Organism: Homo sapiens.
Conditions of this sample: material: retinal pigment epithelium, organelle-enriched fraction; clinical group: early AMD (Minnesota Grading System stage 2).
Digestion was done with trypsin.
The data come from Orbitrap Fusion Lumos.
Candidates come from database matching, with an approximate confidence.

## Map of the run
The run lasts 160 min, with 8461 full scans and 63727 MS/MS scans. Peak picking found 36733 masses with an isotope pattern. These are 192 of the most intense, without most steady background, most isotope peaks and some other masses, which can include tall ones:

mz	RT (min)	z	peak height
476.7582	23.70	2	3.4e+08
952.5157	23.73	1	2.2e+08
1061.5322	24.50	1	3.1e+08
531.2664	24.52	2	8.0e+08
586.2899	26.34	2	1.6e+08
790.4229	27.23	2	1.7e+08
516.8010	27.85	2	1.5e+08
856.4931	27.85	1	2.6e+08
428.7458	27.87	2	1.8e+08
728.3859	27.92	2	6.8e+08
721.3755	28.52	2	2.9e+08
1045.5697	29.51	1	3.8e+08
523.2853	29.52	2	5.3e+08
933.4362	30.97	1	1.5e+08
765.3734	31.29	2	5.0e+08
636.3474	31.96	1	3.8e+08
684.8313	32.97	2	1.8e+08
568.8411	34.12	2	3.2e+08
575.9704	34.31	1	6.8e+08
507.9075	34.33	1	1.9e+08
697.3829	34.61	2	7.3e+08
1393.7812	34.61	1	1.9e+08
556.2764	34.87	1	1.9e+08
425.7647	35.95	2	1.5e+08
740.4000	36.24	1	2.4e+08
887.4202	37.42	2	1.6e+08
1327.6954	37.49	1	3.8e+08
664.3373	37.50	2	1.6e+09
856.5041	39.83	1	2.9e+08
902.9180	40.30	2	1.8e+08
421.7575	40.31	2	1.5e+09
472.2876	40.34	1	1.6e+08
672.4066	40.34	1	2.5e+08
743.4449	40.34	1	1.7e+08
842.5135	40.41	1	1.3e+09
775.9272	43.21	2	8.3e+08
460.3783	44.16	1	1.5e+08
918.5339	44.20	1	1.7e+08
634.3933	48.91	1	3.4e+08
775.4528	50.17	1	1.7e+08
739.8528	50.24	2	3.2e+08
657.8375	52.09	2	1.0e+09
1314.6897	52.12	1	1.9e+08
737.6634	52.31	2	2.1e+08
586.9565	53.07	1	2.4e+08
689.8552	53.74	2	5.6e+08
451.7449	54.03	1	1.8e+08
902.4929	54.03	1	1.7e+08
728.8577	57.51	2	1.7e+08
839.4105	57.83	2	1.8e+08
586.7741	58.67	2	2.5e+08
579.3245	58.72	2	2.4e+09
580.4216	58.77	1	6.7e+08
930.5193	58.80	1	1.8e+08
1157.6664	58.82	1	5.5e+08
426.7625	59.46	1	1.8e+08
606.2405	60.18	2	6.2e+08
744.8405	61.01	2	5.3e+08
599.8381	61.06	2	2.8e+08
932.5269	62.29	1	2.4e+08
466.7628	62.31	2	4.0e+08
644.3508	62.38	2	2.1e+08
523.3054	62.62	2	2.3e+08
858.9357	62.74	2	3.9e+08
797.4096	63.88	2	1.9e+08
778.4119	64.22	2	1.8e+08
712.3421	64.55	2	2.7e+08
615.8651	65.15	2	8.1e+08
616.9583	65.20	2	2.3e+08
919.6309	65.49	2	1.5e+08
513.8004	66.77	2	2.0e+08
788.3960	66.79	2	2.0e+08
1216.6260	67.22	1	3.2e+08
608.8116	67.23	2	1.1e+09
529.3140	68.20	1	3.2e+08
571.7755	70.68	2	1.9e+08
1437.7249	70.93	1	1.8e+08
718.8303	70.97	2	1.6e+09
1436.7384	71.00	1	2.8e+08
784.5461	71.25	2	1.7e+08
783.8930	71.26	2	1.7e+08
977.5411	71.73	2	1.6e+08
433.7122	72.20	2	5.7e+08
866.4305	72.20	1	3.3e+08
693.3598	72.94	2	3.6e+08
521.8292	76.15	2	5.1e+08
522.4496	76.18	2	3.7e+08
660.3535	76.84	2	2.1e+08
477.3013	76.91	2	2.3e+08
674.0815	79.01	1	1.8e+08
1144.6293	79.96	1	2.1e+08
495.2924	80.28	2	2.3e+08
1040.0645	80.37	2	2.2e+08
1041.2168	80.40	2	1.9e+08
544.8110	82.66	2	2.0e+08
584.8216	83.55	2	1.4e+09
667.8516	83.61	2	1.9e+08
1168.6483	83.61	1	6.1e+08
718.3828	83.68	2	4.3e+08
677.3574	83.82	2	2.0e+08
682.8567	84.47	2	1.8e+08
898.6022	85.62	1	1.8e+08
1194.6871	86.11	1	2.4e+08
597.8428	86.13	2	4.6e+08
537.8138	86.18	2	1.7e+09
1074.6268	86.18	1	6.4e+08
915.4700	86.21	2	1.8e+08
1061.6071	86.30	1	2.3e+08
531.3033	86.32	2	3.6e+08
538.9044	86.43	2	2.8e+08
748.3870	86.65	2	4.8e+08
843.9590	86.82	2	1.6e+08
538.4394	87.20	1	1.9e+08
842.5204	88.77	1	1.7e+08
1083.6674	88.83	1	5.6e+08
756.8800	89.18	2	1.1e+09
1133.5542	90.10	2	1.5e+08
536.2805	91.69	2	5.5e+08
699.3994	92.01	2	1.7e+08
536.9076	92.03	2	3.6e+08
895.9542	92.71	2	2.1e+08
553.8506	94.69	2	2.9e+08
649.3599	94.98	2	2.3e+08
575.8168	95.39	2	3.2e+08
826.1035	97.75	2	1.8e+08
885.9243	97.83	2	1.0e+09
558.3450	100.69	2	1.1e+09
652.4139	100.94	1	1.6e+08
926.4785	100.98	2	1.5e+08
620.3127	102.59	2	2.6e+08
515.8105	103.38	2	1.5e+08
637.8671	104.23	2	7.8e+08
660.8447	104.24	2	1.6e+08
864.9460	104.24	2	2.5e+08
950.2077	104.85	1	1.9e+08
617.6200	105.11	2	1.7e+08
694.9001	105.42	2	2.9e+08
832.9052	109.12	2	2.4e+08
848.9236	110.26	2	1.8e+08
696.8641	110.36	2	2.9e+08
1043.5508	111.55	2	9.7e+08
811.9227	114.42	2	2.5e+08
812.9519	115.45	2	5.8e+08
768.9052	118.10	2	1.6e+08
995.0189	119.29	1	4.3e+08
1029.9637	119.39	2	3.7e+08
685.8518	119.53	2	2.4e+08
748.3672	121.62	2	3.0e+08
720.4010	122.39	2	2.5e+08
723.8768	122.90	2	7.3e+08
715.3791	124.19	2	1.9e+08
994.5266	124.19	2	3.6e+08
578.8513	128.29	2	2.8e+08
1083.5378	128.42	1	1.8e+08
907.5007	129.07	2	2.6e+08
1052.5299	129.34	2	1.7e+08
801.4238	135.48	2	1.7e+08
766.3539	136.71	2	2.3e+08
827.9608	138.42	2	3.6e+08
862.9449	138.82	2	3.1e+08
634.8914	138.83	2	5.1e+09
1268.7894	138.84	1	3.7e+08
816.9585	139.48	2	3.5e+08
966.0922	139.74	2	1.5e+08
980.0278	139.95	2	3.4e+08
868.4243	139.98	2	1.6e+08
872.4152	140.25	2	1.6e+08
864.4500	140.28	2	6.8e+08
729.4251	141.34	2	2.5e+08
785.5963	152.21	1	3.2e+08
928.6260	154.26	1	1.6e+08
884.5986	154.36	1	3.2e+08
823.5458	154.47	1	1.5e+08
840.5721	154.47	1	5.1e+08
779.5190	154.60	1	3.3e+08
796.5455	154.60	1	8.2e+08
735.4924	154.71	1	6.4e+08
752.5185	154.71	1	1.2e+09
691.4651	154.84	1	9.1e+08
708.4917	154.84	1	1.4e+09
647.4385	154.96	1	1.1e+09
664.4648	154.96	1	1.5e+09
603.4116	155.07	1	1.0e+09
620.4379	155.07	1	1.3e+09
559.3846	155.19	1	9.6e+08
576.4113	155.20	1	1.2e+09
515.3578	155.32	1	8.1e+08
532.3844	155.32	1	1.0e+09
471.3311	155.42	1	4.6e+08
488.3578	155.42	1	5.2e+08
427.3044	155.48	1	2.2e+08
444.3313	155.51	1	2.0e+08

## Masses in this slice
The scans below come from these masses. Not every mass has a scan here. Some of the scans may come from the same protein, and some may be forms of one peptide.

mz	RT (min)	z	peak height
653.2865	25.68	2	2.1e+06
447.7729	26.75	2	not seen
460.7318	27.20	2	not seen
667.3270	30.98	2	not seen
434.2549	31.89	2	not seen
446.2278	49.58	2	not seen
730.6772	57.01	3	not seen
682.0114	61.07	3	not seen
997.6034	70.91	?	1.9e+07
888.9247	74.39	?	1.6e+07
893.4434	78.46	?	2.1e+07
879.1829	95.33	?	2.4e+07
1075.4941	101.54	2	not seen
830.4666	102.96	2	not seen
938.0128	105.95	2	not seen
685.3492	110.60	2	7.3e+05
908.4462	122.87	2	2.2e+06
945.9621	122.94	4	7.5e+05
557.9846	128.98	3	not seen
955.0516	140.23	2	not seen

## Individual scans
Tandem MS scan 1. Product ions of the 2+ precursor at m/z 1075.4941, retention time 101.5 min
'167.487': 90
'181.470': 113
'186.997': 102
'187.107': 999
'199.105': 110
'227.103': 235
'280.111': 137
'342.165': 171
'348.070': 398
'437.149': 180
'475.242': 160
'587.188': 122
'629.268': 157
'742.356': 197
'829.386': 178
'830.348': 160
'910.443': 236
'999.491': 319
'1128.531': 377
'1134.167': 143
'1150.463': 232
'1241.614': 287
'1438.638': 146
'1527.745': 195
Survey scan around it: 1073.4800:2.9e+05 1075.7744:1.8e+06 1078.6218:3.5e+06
Candidates, best first:
  AYHEQLSVAEITNAC[Carbamidomethyl]FEPA [90%]
Fragment matches:
y2 187.11
int(EP) 227.10
int(C[Carbamidomethyl]FE) 437.15
b5 629.27
b6 742.36
b7 829.39
b8-H2O 910.44
b9 999.49
b10 1128.53
b11 1241.61
b14 1527.75

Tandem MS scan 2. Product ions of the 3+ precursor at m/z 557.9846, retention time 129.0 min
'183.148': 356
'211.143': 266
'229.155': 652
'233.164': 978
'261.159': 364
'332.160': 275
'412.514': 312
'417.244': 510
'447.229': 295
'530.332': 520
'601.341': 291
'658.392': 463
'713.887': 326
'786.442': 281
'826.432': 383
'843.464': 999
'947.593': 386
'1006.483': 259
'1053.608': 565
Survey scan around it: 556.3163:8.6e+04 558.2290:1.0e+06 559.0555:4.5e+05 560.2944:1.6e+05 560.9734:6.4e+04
Candidates, best first:
  FLSALSPLGQQLLER [99%]
Fragment matches:
int(PL-CO) 183.15
int(PL) 211.14
a2 233.16
b2 261.16
y3 417.24
y4 530.33
b6-H2O 601.34
y5 658.39
y6 786.44
y7-NH3 826.43
y7 843.46
y9 1053.61

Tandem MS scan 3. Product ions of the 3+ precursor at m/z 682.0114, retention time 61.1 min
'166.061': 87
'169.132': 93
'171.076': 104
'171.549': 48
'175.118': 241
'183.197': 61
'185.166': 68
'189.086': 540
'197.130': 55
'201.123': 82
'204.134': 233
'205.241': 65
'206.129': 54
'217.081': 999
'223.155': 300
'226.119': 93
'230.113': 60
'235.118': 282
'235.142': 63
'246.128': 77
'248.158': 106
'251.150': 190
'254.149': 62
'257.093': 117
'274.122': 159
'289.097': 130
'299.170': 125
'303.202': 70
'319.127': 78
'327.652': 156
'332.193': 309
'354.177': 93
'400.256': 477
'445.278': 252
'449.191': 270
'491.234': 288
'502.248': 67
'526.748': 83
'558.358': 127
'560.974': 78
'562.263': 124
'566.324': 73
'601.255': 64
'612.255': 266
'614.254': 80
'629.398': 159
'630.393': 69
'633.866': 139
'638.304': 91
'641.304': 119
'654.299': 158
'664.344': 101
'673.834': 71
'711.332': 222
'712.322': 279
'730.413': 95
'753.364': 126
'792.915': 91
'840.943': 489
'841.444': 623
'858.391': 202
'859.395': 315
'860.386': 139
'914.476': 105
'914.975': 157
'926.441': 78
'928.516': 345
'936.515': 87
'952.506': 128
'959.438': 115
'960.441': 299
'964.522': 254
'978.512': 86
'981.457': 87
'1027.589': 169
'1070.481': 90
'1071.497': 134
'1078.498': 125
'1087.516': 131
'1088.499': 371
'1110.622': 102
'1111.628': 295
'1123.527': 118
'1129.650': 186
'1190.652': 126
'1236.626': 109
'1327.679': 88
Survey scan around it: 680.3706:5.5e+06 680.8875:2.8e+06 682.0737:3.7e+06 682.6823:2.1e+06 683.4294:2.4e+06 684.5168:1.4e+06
Candidates, best first:
  SEFPGAQHYVGGNAALIGQK [90%]
Fragment matches:
a2 189.09
b2 217.08
int(PGA) 226.12
int(IGQ) 299.17
y3 332.19
int(PGAQ) 354.18
y4 445.28
int(PGAQH) 491.23
y5 558.36
y6 629.40
int(PGAQHY) 654.30
y17++ 840.94
y17++ isotope 841.44
y18++ 914.48
y18++ isotope 914.98
y10 928.52
y11 1027.59
y12 1190.65

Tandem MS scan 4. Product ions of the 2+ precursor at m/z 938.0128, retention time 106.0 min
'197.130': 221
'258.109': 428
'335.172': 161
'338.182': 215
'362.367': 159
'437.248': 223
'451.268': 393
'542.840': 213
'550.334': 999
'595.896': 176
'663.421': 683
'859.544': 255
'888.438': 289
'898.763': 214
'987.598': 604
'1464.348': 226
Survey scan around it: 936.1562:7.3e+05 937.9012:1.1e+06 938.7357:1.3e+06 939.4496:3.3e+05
Candidates, best first:
  ISHLVLPVQPVSSIEEQ [90%]
Fragment matches:
int(PV) 197.13
y2-H2O 258.11
b3 338.18
b4 451.27
b10++ 542.84
b5 550.33
b6 663.42
b8 859.54
y8 888.44
b9 987.60

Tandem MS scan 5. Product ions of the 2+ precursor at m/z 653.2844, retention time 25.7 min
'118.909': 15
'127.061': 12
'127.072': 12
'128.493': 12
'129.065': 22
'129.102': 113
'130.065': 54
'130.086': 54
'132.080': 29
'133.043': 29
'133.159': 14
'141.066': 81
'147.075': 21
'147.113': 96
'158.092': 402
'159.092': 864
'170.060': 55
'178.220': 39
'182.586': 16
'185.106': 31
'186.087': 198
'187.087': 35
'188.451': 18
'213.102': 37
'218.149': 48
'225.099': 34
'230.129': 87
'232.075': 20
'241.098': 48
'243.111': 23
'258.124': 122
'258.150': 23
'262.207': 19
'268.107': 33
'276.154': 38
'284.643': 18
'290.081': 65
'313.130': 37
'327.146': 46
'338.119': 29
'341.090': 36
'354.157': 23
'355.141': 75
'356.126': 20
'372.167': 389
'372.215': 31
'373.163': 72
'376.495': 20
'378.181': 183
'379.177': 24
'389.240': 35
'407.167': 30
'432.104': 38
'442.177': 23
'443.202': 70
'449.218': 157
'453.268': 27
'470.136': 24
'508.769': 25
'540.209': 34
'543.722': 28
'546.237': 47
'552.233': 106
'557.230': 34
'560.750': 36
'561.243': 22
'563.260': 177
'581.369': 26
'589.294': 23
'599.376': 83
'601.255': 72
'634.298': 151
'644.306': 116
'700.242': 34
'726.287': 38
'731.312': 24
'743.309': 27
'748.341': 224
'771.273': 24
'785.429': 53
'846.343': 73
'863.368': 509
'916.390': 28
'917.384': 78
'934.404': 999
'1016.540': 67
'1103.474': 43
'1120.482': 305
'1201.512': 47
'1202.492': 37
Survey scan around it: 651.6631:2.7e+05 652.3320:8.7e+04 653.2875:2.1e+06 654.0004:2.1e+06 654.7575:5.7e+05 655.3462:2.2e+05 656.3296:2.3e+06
Candidates, best first:
  NAWADNANAC[Carbamidomethyl]AK [99%]
Fragment matches:
y1-H2O 129.10
y1-NH3 130.09
Imm-C(cam) 133.04
y1 147.11
a2 158.09
Imm-W 159.09
b2 186.09
y2 218.15
int(AW-CO) 230.13
int(AC[Carbamidomethyl]) 232.08
int(AW) 258.12
b3-H2O 354.16
b3-NH3 355.14
b3 372.17
y3 378.18
b4 443.20
y4 449.22
y5-NH3 546.24
y10-NH3++ 552.23
y10++ 560.75
y5 563.26
y6 634.30
b7-NH3 726.29
y7-NH3 731.31
b7 743.31
y7 748.34
y8-NH3 846.34
y8 863.37
y9-H2O 916.39
y9-NH3 917.38
y9 934.40
y10 1120.48

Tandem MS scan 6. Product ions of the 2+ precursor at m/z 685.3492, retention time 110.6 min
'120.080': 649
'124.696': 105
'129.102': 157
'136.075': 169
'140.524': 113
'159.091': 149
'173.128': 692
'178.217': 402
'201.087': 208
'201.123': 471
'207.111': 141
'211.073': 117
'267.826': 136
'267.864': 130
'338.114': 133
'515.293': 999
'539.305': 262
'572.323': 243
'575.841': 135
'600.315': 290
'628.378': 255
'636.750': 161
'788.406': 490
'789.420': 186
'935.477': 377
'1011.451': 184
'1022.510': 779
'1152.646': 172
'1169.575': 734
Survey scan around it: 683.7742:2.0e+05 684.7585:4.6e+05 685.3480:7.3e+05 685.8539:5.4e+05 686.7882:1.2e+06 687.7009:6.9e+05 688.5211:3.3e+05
Candidates, best first:
  TVFSFC[Carbamidomethyl]LPGSVR [99%]
Fragment matches:
Imm-F 120.08
a2 173.13
b2 201.12
y5 515.29
y6 628.38
y7 788.41
y8 935.48
y9 1022.51
y10 1169.58

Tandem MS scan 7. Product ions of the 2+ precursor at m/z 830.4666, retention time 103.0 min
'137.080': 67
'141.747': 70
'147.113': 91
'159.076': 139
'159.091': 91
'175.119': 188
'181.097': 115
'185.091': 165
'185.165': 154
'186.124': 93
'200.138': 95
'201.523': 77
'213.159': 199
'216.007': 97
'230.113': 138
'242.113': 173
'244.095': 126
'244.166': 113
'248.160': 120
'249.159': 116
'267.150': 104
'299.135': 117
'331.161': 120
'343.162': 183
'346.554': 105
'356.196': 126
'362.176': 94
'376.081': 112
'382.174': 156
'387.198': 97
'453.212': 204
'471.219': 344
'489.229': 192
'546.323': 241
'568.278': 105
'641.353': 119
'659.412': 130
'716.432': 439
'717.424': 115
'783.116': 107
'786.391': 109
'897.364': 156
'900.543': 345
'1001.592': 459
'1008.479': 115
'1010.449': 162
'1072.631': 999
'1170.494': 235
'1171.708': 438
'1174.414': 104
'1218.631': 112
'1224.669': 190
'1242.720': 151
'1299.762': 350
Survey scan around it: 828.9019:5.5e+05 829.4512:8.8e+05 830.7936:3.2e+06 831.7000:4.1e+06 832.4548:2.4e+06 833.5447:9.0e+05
Candidates, best first:
  SATTGAVATALGLNALTK [99%]
Fragment matches:
y1 147.11
b2 159.08
int(TGA) 230.11
b3-H2O 242.11
y2 248.16
int(ATTG) 331.16
b4-H2O 343.16
b6-H2O 471.22
b6 489.23
y5 546.32
y6 659.41
y7 716.43
y9 900.54
y10 1001.59
y11 1072.63
y12 1171.71
y13 1242.72
y14 1299.76

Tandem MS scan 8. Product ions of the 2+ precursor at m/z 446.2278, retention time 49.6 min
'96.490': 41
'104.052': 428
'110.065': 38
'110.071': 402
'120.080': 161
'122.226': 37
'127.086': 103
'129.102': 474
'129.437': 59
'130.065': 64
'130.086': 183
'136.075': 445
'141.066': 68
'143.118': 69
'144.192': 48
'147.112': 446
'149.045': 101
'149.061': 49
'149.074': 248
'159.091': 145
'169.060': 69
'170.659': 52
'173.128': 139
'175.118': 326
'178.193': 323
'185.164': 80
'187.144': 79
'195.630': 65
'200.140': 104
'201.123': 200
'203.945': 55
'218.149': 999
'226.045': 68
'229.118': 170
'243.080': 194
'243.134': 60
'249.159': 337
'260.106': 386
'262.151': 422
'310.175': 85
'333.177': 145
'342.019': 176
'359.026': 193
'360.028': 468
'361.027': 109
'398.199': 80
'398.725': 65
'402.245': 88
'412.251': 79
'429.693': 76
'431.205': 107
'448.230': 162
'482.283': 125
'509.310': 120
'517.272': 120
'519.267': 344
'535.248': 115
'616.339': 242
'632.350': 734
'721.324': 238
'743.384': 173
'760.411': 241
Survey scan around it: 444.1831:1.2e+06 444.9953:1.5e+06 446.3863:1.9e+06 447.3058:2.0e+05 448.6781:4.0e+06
Candidates, best first:
  MQIAWSR [98%]
Fragment matches:
Imm-M 104.05
Imm-W 159.09
y1 175.12
b2-NH3 243.08
b2 260.11
y2 262.15
y3-NH3 431.21
y3 448.23
y4 519.27
y5 632.35
y6-NH3 743.38
y6 760.41

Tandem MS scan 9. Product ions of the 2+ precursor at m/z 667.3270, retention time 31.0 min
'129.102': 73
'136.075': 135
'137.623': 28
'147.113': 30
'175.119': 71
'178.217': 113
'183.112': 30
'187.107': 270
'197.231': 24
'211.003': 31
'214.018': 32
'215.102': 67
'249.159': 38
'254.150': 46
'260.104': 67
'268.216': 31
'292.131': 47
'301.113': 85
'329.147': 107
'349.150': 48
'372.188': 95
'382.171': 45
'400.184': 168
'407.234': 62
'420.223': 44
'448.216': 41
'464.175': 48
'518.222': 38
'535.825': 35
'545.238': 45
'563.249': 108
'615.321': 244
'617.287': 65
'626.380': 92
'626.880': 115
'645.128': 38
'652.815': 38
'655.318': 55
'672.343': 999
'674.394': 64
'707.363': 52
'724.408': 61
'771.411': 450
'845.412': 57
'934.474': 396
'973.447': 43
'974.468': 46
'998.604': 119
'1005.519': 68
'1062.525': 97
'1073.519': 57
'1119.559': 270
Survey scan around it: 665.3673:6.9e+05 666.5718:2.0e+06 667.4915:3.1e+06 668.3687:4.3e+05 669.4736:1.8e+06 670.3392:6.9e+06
Candidates, best first:
  DVGGAYVGPTQNR [99%]
Fragment matches:
Imm-Y 136.08
y1 175.12
a2 187.11
b2 215.10
int(VGP) 254.15
int(GAY) 292.13
b4 329.15
int(GGAY) 349.15
a5 372.19
b5-H2O 382.17
b5 400.18
b6-H2O 545.24
b6 563.25
y5 615.32
y6-NH3 655.32
y6 672.34
y7 771.41
y8 934.47
y9 1005.52
y10 1062.53
y11 1119.56

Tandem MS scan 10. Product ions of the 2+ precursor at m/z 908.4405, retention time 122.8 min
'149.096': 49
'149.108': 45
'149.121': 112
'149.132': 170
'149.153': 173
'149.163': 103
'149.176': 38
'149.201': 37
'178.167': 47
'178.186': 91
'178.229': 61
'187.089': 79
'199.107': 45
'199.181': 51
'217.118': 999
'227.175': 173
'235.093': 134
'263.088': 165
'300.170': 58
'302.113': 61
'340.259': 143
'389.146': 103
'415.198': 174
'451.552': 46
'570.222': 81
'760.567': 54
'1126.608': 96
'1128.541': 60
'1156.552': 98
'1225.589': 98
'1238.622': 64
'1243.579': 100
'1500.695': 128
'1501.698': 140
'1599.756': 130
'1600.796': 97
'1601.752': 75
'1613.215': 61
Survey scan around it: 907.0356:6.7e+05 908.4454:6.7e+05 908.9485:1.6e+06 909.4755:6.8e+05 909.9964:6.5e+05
Candidates, best first:
  MMITSQDVLHSWAVPT [90%]
Fragment matches:
y2-H2O 199.11
y2 217.12
a2 235.09
b2 263.09
b10 1156.55
b11 1243.58
b13 1500.70
b13 isotope 1501.70
b14 1599.76

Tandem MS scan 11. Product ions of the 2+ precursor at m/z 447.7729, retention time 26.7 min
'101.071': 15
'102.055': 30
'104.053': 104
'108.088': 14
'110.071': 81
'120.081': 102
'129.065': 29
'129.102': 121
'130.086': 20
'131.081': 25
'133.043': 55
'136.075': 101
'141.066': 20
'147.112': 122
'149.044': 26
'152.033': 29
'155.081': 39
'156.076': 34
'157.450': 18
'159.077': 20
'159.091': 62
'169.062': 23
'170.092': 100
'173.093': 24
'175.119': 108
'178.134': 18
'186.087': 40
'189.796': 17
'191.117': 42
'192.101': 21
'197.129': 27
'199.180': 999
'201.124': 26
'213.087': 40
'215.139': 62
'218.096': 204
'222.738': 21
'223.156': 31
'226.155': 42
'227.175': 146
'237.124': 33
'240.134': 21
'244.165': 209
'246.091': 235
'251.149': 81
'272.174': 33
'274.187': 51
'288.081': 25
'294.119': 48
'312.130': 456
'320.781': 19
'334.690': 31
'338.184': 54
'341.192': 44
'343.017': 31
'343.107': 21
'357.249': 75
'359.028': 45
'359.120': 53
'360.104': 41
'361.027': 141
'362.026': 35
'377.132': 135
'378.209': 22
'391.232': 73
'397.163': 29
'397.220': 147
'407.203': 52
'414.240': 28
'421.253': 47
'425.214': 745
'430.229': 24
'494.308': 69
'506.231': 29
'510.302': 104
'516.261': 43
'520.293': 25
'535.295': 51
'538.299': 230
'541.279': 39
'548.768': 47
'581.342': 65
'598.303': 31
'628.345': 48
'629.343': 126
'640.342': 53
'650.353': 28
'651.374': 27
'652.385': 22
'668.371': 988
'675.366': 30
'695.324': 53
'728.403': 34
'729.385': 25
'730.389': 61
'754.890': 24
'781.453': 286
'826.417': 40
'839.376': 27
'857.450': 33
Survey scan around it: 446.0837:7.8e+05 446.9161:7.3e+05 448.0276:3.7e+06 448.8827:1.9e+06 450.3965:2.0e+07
Candidates, best first:
  IISSHLPK [99%]
Fragment matches:
Imm-H 110.07
y1-H2O 129.10
y1-NH3 130.09
y1 147.11
a2 199.18
y2-H2O 226.16
b2 227.18
y2 244.17
int(SSH-H2O) 294.12
int(SSH) 312.13
y6++ 334.69
int(SHL) 338.18
y3 357.25
y7++ 391.23
int(ISSH) 425.21
y4 494.31
a5 510.30
b5-H2O 520.29
b5 538.30
y5 581.34
y6 668.37
y7 781.45

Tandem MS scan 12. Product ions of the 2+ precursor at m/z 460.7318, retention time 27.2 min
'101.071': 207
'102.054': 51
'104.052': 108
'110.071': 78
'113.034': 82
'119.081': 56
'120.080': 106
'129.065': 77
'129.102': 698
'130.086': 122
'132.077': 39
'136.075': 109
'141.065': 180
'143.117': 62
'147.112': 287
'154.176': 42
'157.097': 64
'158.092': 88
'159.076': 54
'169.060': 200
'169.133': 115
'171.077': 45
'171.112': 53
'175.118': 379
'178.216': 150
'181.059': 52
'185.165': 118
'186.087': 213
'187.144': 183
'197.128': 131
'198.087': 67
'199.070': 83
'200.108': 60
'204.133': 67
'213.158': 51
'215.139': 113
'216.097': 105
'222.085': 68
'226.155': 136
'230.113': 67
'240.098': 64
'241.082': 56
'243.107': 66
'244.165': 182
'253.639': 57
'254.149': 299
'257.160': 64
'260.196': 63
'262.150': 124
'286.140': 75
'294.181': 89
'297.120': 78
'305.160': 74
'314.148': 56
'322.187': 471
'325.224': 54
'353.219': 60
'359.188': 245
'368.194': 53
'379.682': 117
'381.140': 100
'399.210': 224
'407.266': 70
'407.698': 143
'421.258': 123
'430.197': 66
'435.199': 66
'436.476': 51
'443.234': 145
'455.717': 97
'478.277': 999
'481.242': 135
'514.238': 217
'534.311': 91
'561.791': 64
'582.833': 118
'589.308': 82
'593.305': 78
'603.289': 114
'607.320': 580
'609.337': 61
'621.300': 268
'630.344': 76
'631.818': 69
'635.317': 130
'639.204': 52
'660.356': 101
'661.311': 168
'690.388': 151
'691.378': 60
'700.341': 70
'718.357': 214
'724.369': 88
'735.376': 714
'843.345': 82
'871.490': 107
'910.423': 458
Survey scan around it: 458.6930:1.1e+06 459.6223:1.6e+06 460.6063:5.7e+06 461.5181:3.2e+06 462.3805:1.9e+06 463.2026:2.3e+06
Candidates, best first:
  ANQEGVFR [99%]
Fragment matches:
Imm-Q 101.07
Imm-E 102.05
Imm-F 120.08
a2 158.09
b2-NH3 169.06
y1 175.12
b2 186.09
int(EGV) 286.14
b3-NH3 297.12
y2-NH3 305.16
b3 314.15
y2 322.19
y6-H2O++ 359.19
y6++ 368.19
y3 421.26
y4 478.28
y5-H2O 589.31
y5 607.32
y6-NH3 718.36
y6 735.38

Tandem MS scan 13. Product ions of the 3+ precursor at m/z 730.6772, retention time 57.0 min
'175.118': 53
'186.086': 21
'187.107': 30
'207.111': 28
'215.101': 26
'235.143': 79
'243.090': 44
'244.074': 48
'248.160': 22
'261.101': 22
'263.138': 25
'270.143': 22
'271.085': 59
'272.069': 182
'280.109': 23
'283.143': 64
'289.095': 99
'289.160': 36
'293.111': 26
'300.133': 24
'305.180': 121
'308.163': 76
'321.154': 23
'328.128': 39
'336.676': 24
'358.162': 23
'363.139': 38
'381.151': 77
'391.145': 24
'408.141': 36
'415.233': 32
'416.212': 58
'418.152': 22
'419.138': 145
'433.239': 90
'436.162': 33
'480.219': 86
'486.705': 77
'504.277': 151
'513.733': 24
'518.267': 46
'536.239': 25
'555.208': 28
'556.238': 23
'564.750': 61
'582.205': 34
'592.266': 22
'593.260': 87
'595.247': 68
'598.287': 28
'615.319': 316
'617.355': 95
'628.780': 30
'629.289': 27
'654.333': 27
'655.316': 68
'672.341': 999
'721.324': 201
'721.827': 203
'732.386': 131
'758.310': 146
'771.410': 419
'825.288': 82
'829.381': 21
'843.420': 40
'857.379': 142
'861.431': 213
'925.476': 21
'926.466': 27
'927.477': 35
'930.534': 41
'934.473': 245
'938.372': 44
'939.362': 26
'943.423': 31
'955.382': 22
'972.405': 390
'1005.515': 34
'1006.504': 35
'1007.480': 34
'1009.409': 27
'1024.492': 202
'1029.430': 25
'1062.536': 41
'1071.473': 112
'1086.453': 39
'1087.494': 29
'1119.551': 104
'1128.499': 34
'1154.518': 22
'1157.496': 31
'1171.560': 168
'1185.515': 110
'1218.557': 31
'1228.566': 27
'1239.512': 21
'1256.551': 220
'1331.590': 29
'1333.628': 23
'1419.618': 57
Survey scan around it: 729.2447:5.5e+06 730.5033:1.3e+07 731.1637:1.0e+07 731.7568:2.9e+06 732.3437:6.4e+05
Compared with scan 9, the neutral mass is about 856.37 Da heavier. The peaks in common include scan 9's y1, y5, y6, y7, y8, y9, y10 and y11. Moved by the same mass: that scan's b2 to 1071.47 (b9 here), b4 to 1185.52 (b11 here), b5 to 1256.55 (b12 here), b6 to 1419.62 (b13 here).
Candidates, best first:
  NEHVDYVDVGGAYVGPTQNR [99%]
Fragment matches:
y1 175.12
int(GGA) 186.09
int(VD-CO) 187.11
int(VD) 215.10
int(YV-CO) 235.14
int(YV) 263.14
y2 289.16
y5++ 308.16
y6++ 336.68
b3-H2O 363.14
b3 381.15
b4 480.22
b8++ 486.71
y4 518.27
b9++ 536.24
b10-NH3++ 556.24
b10++ 564.75
b11++ 593.26
b5 595.25
y5-NH3 598.29
y5 615.32
b12++ 628.78
y6-H2O 654.33
y6-NH3 655.32
y6 672.34
b6 758.31
y7 771.41
a7 829.38
b7 857.38
y8 934.47
b8-NH3 955.38
b8 972.41
y9 1005.52
y10 1062.54
b9 1071.47
y11 1119.55
b10 1128.50
b11 1185.52
b12 1256.55
b13 1419.62
Looks chimeric with: QC[Carbamidomethyl]FYEDIAQGTK/2 at m/z 730.33, with y2 248.16, b2 289.10, y3 305.18, y4 433.24, b3 436.16, y5 504.28, y7 732.39, y8 861.43, y9 1024.49, y10 1171.56, y11 1331.59

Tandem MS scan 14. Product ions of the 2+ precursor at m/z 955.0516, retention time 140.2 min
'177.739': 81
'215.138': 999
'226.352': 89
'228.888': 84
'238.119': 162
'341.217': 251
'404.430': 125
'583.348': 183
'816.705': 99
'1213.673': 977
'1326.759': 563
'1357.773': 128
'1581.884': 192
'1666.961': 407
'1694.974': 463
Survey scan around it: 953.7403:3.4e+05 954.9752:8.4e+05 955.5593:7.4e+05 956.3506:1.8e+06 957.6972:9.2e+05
Candidates, best first:
  RLLEVVTSISDIPTGIPV [60%]
Fragment matches:
y2 215.14
y6 583.35
b11 1213.67
b12 1326.76
b15 1581.88
a16 1666.96
b16 1694.97

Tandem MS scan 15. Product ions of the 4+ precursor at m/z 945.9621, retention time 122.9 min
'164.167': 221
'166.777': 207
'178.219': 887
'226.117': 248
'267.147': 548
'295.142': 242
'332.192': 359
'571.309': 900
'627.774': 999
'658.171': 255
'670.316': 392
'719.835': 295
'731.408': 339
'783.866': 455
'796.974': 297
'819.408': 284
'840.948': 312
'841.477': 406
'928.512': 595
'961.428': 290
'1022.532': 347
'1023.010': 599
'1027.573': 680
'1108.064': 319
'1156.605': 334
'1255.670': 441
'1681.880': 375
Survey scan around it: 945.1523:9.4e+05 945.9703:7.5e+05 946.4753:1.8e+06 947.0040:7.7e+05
Relative to scan 3, this peptide measures about 1736.81 Da heavier. Recurring here: scan 3's y3, y10 and y11.
Candidates, best first:
  FFSDKETFHDIAQVASEFPGAQ[Deamidated]HYVGGNAALIGQK [65%]
Fragment matches:
int(PGA) 226.12
a2 267.15
b2 295.14
y3 332.19
b10++ 627.77
b12++ 719.84
b13++ 783.87
y10 928.51
y20++ 1023.01
y11 1027.57
y22++ 1108.06
y17 1681.88

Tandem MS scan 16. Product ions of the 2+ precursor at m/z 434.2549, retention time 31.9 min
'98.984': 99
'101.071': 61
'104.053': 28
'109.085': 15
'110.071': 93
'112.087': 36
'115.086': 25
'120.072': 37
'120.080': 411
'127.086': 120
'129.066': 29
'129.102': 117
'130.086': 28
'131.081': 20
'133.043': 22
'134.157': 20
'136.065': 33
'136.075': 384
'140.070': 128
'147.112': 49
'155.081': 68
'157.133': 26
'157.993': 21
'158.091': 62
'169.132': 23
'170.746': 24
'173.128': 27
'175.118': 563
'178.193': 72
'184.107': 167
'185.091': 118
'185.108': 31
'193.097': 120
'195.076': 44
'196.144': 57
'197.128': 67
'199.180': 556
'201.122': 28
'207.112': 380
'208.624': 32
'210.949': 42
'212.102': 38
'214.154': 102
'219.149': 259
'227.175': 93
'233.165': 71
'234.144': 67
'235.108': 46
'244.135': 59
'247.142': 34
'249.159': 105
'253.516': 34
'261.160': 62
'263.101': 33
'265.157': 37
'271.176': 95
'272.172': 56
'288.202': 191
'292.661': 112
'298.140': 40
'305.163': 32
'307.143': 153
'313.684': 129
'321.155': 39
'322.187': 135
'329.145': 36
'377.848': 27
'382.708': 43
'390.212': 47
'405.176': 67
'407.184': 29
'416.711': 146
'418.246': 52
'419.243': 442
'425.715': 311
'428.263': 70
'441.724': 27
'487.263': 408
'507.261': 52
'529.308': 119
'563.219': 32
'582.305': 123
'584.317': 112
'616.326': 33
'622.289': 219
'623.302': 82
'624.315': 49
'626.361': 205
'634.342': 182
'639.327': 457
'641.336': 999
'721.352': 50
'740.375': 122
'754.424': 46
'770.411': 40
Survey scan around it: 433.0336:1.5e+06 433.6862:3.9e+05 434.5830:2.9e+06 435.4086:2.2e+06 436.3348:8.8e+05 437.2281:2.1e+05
Candidates, best first:
  LIGPPSAGR [99%]
Fragment matches:
Imm-R-NH3 112.09
y1-NH3 158.09
y1 175.12
a2 199.18
b2 227.18
y5++ 244.14
y6++ 292.66
y4 390.21
y5 487.26
y6 584.32
y7-NH3 624.32
y7 641.34
y8 754.42

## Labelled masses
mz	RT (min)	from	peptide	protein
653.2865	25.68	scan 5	NAWADNANAC[Carbamidomethyl]AK	SACM1L
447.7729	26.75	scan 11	IISSHLPK	SLC6A20
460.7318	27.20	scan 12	ANQEGVFR	SACM1L
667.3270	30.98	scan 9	DVGGAYVGPTQNR	MAOA
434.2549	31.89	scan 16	LIGPPSAGR	SLC16A8
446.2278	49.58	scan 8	MQIAWSR	PLGRKT
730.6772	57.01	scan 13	NEHVDYVDVGGAYVGPTQNR	MAOA
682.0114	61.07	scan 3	SEFPGAQHYVGGNAALIGQK	ADPGK
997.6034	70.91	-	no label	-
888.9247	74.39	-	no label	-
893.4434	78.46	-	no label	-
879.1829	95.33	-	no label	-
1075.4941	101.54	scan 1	AYHEQLSVAEITNAC[Carbamidomethyl]FEPA	TUBA1B (or a close relative)
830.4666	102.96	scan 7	SATTGAVATALGLNALTK	SFXN1
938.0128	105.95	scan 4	ISHLVLPVQPVSSIEEQ	TOR1AIP2
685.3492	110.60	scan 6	TVFSFC[Carbamidomethyl]LPGSVR	TCTN3
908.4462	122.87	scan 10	MMITSQDVLHSWAVPT	MT-CO2
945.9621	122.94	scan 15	FFSDKETFHDIAQVASEFPGAQ[Deamidated]HYVGGNAALIGQK (uncertain)	ADPGK, if the peptide is right
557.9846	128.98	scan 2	FLSALSPLGQQLLER	SLC16A8
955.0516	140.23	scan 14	RLLEVVTSISDIPTGIPV (uncertain)	ADPGK, if the peptide is right

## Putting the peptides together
- Scans 2 and 16: 2 peptides of Monocarboxylate transporter 3 (SLC16A8, O95907). These scans cover residues 156-170 and 393-401 of its 504 residues.
- Scans 5 and 12: 2 peptides of Phosphatidylinositol-3-phosphatase SAC1 (SACM1L, Q9NTJ5). These scans cover residues 379-386 and 436-447 of its 587 residues.
- Scans 9 and 13: 2 peptides of Amine oxidase [flavin-containing] A (MAOA, P21397). These scans cover residues 57-76 of its 527 residues.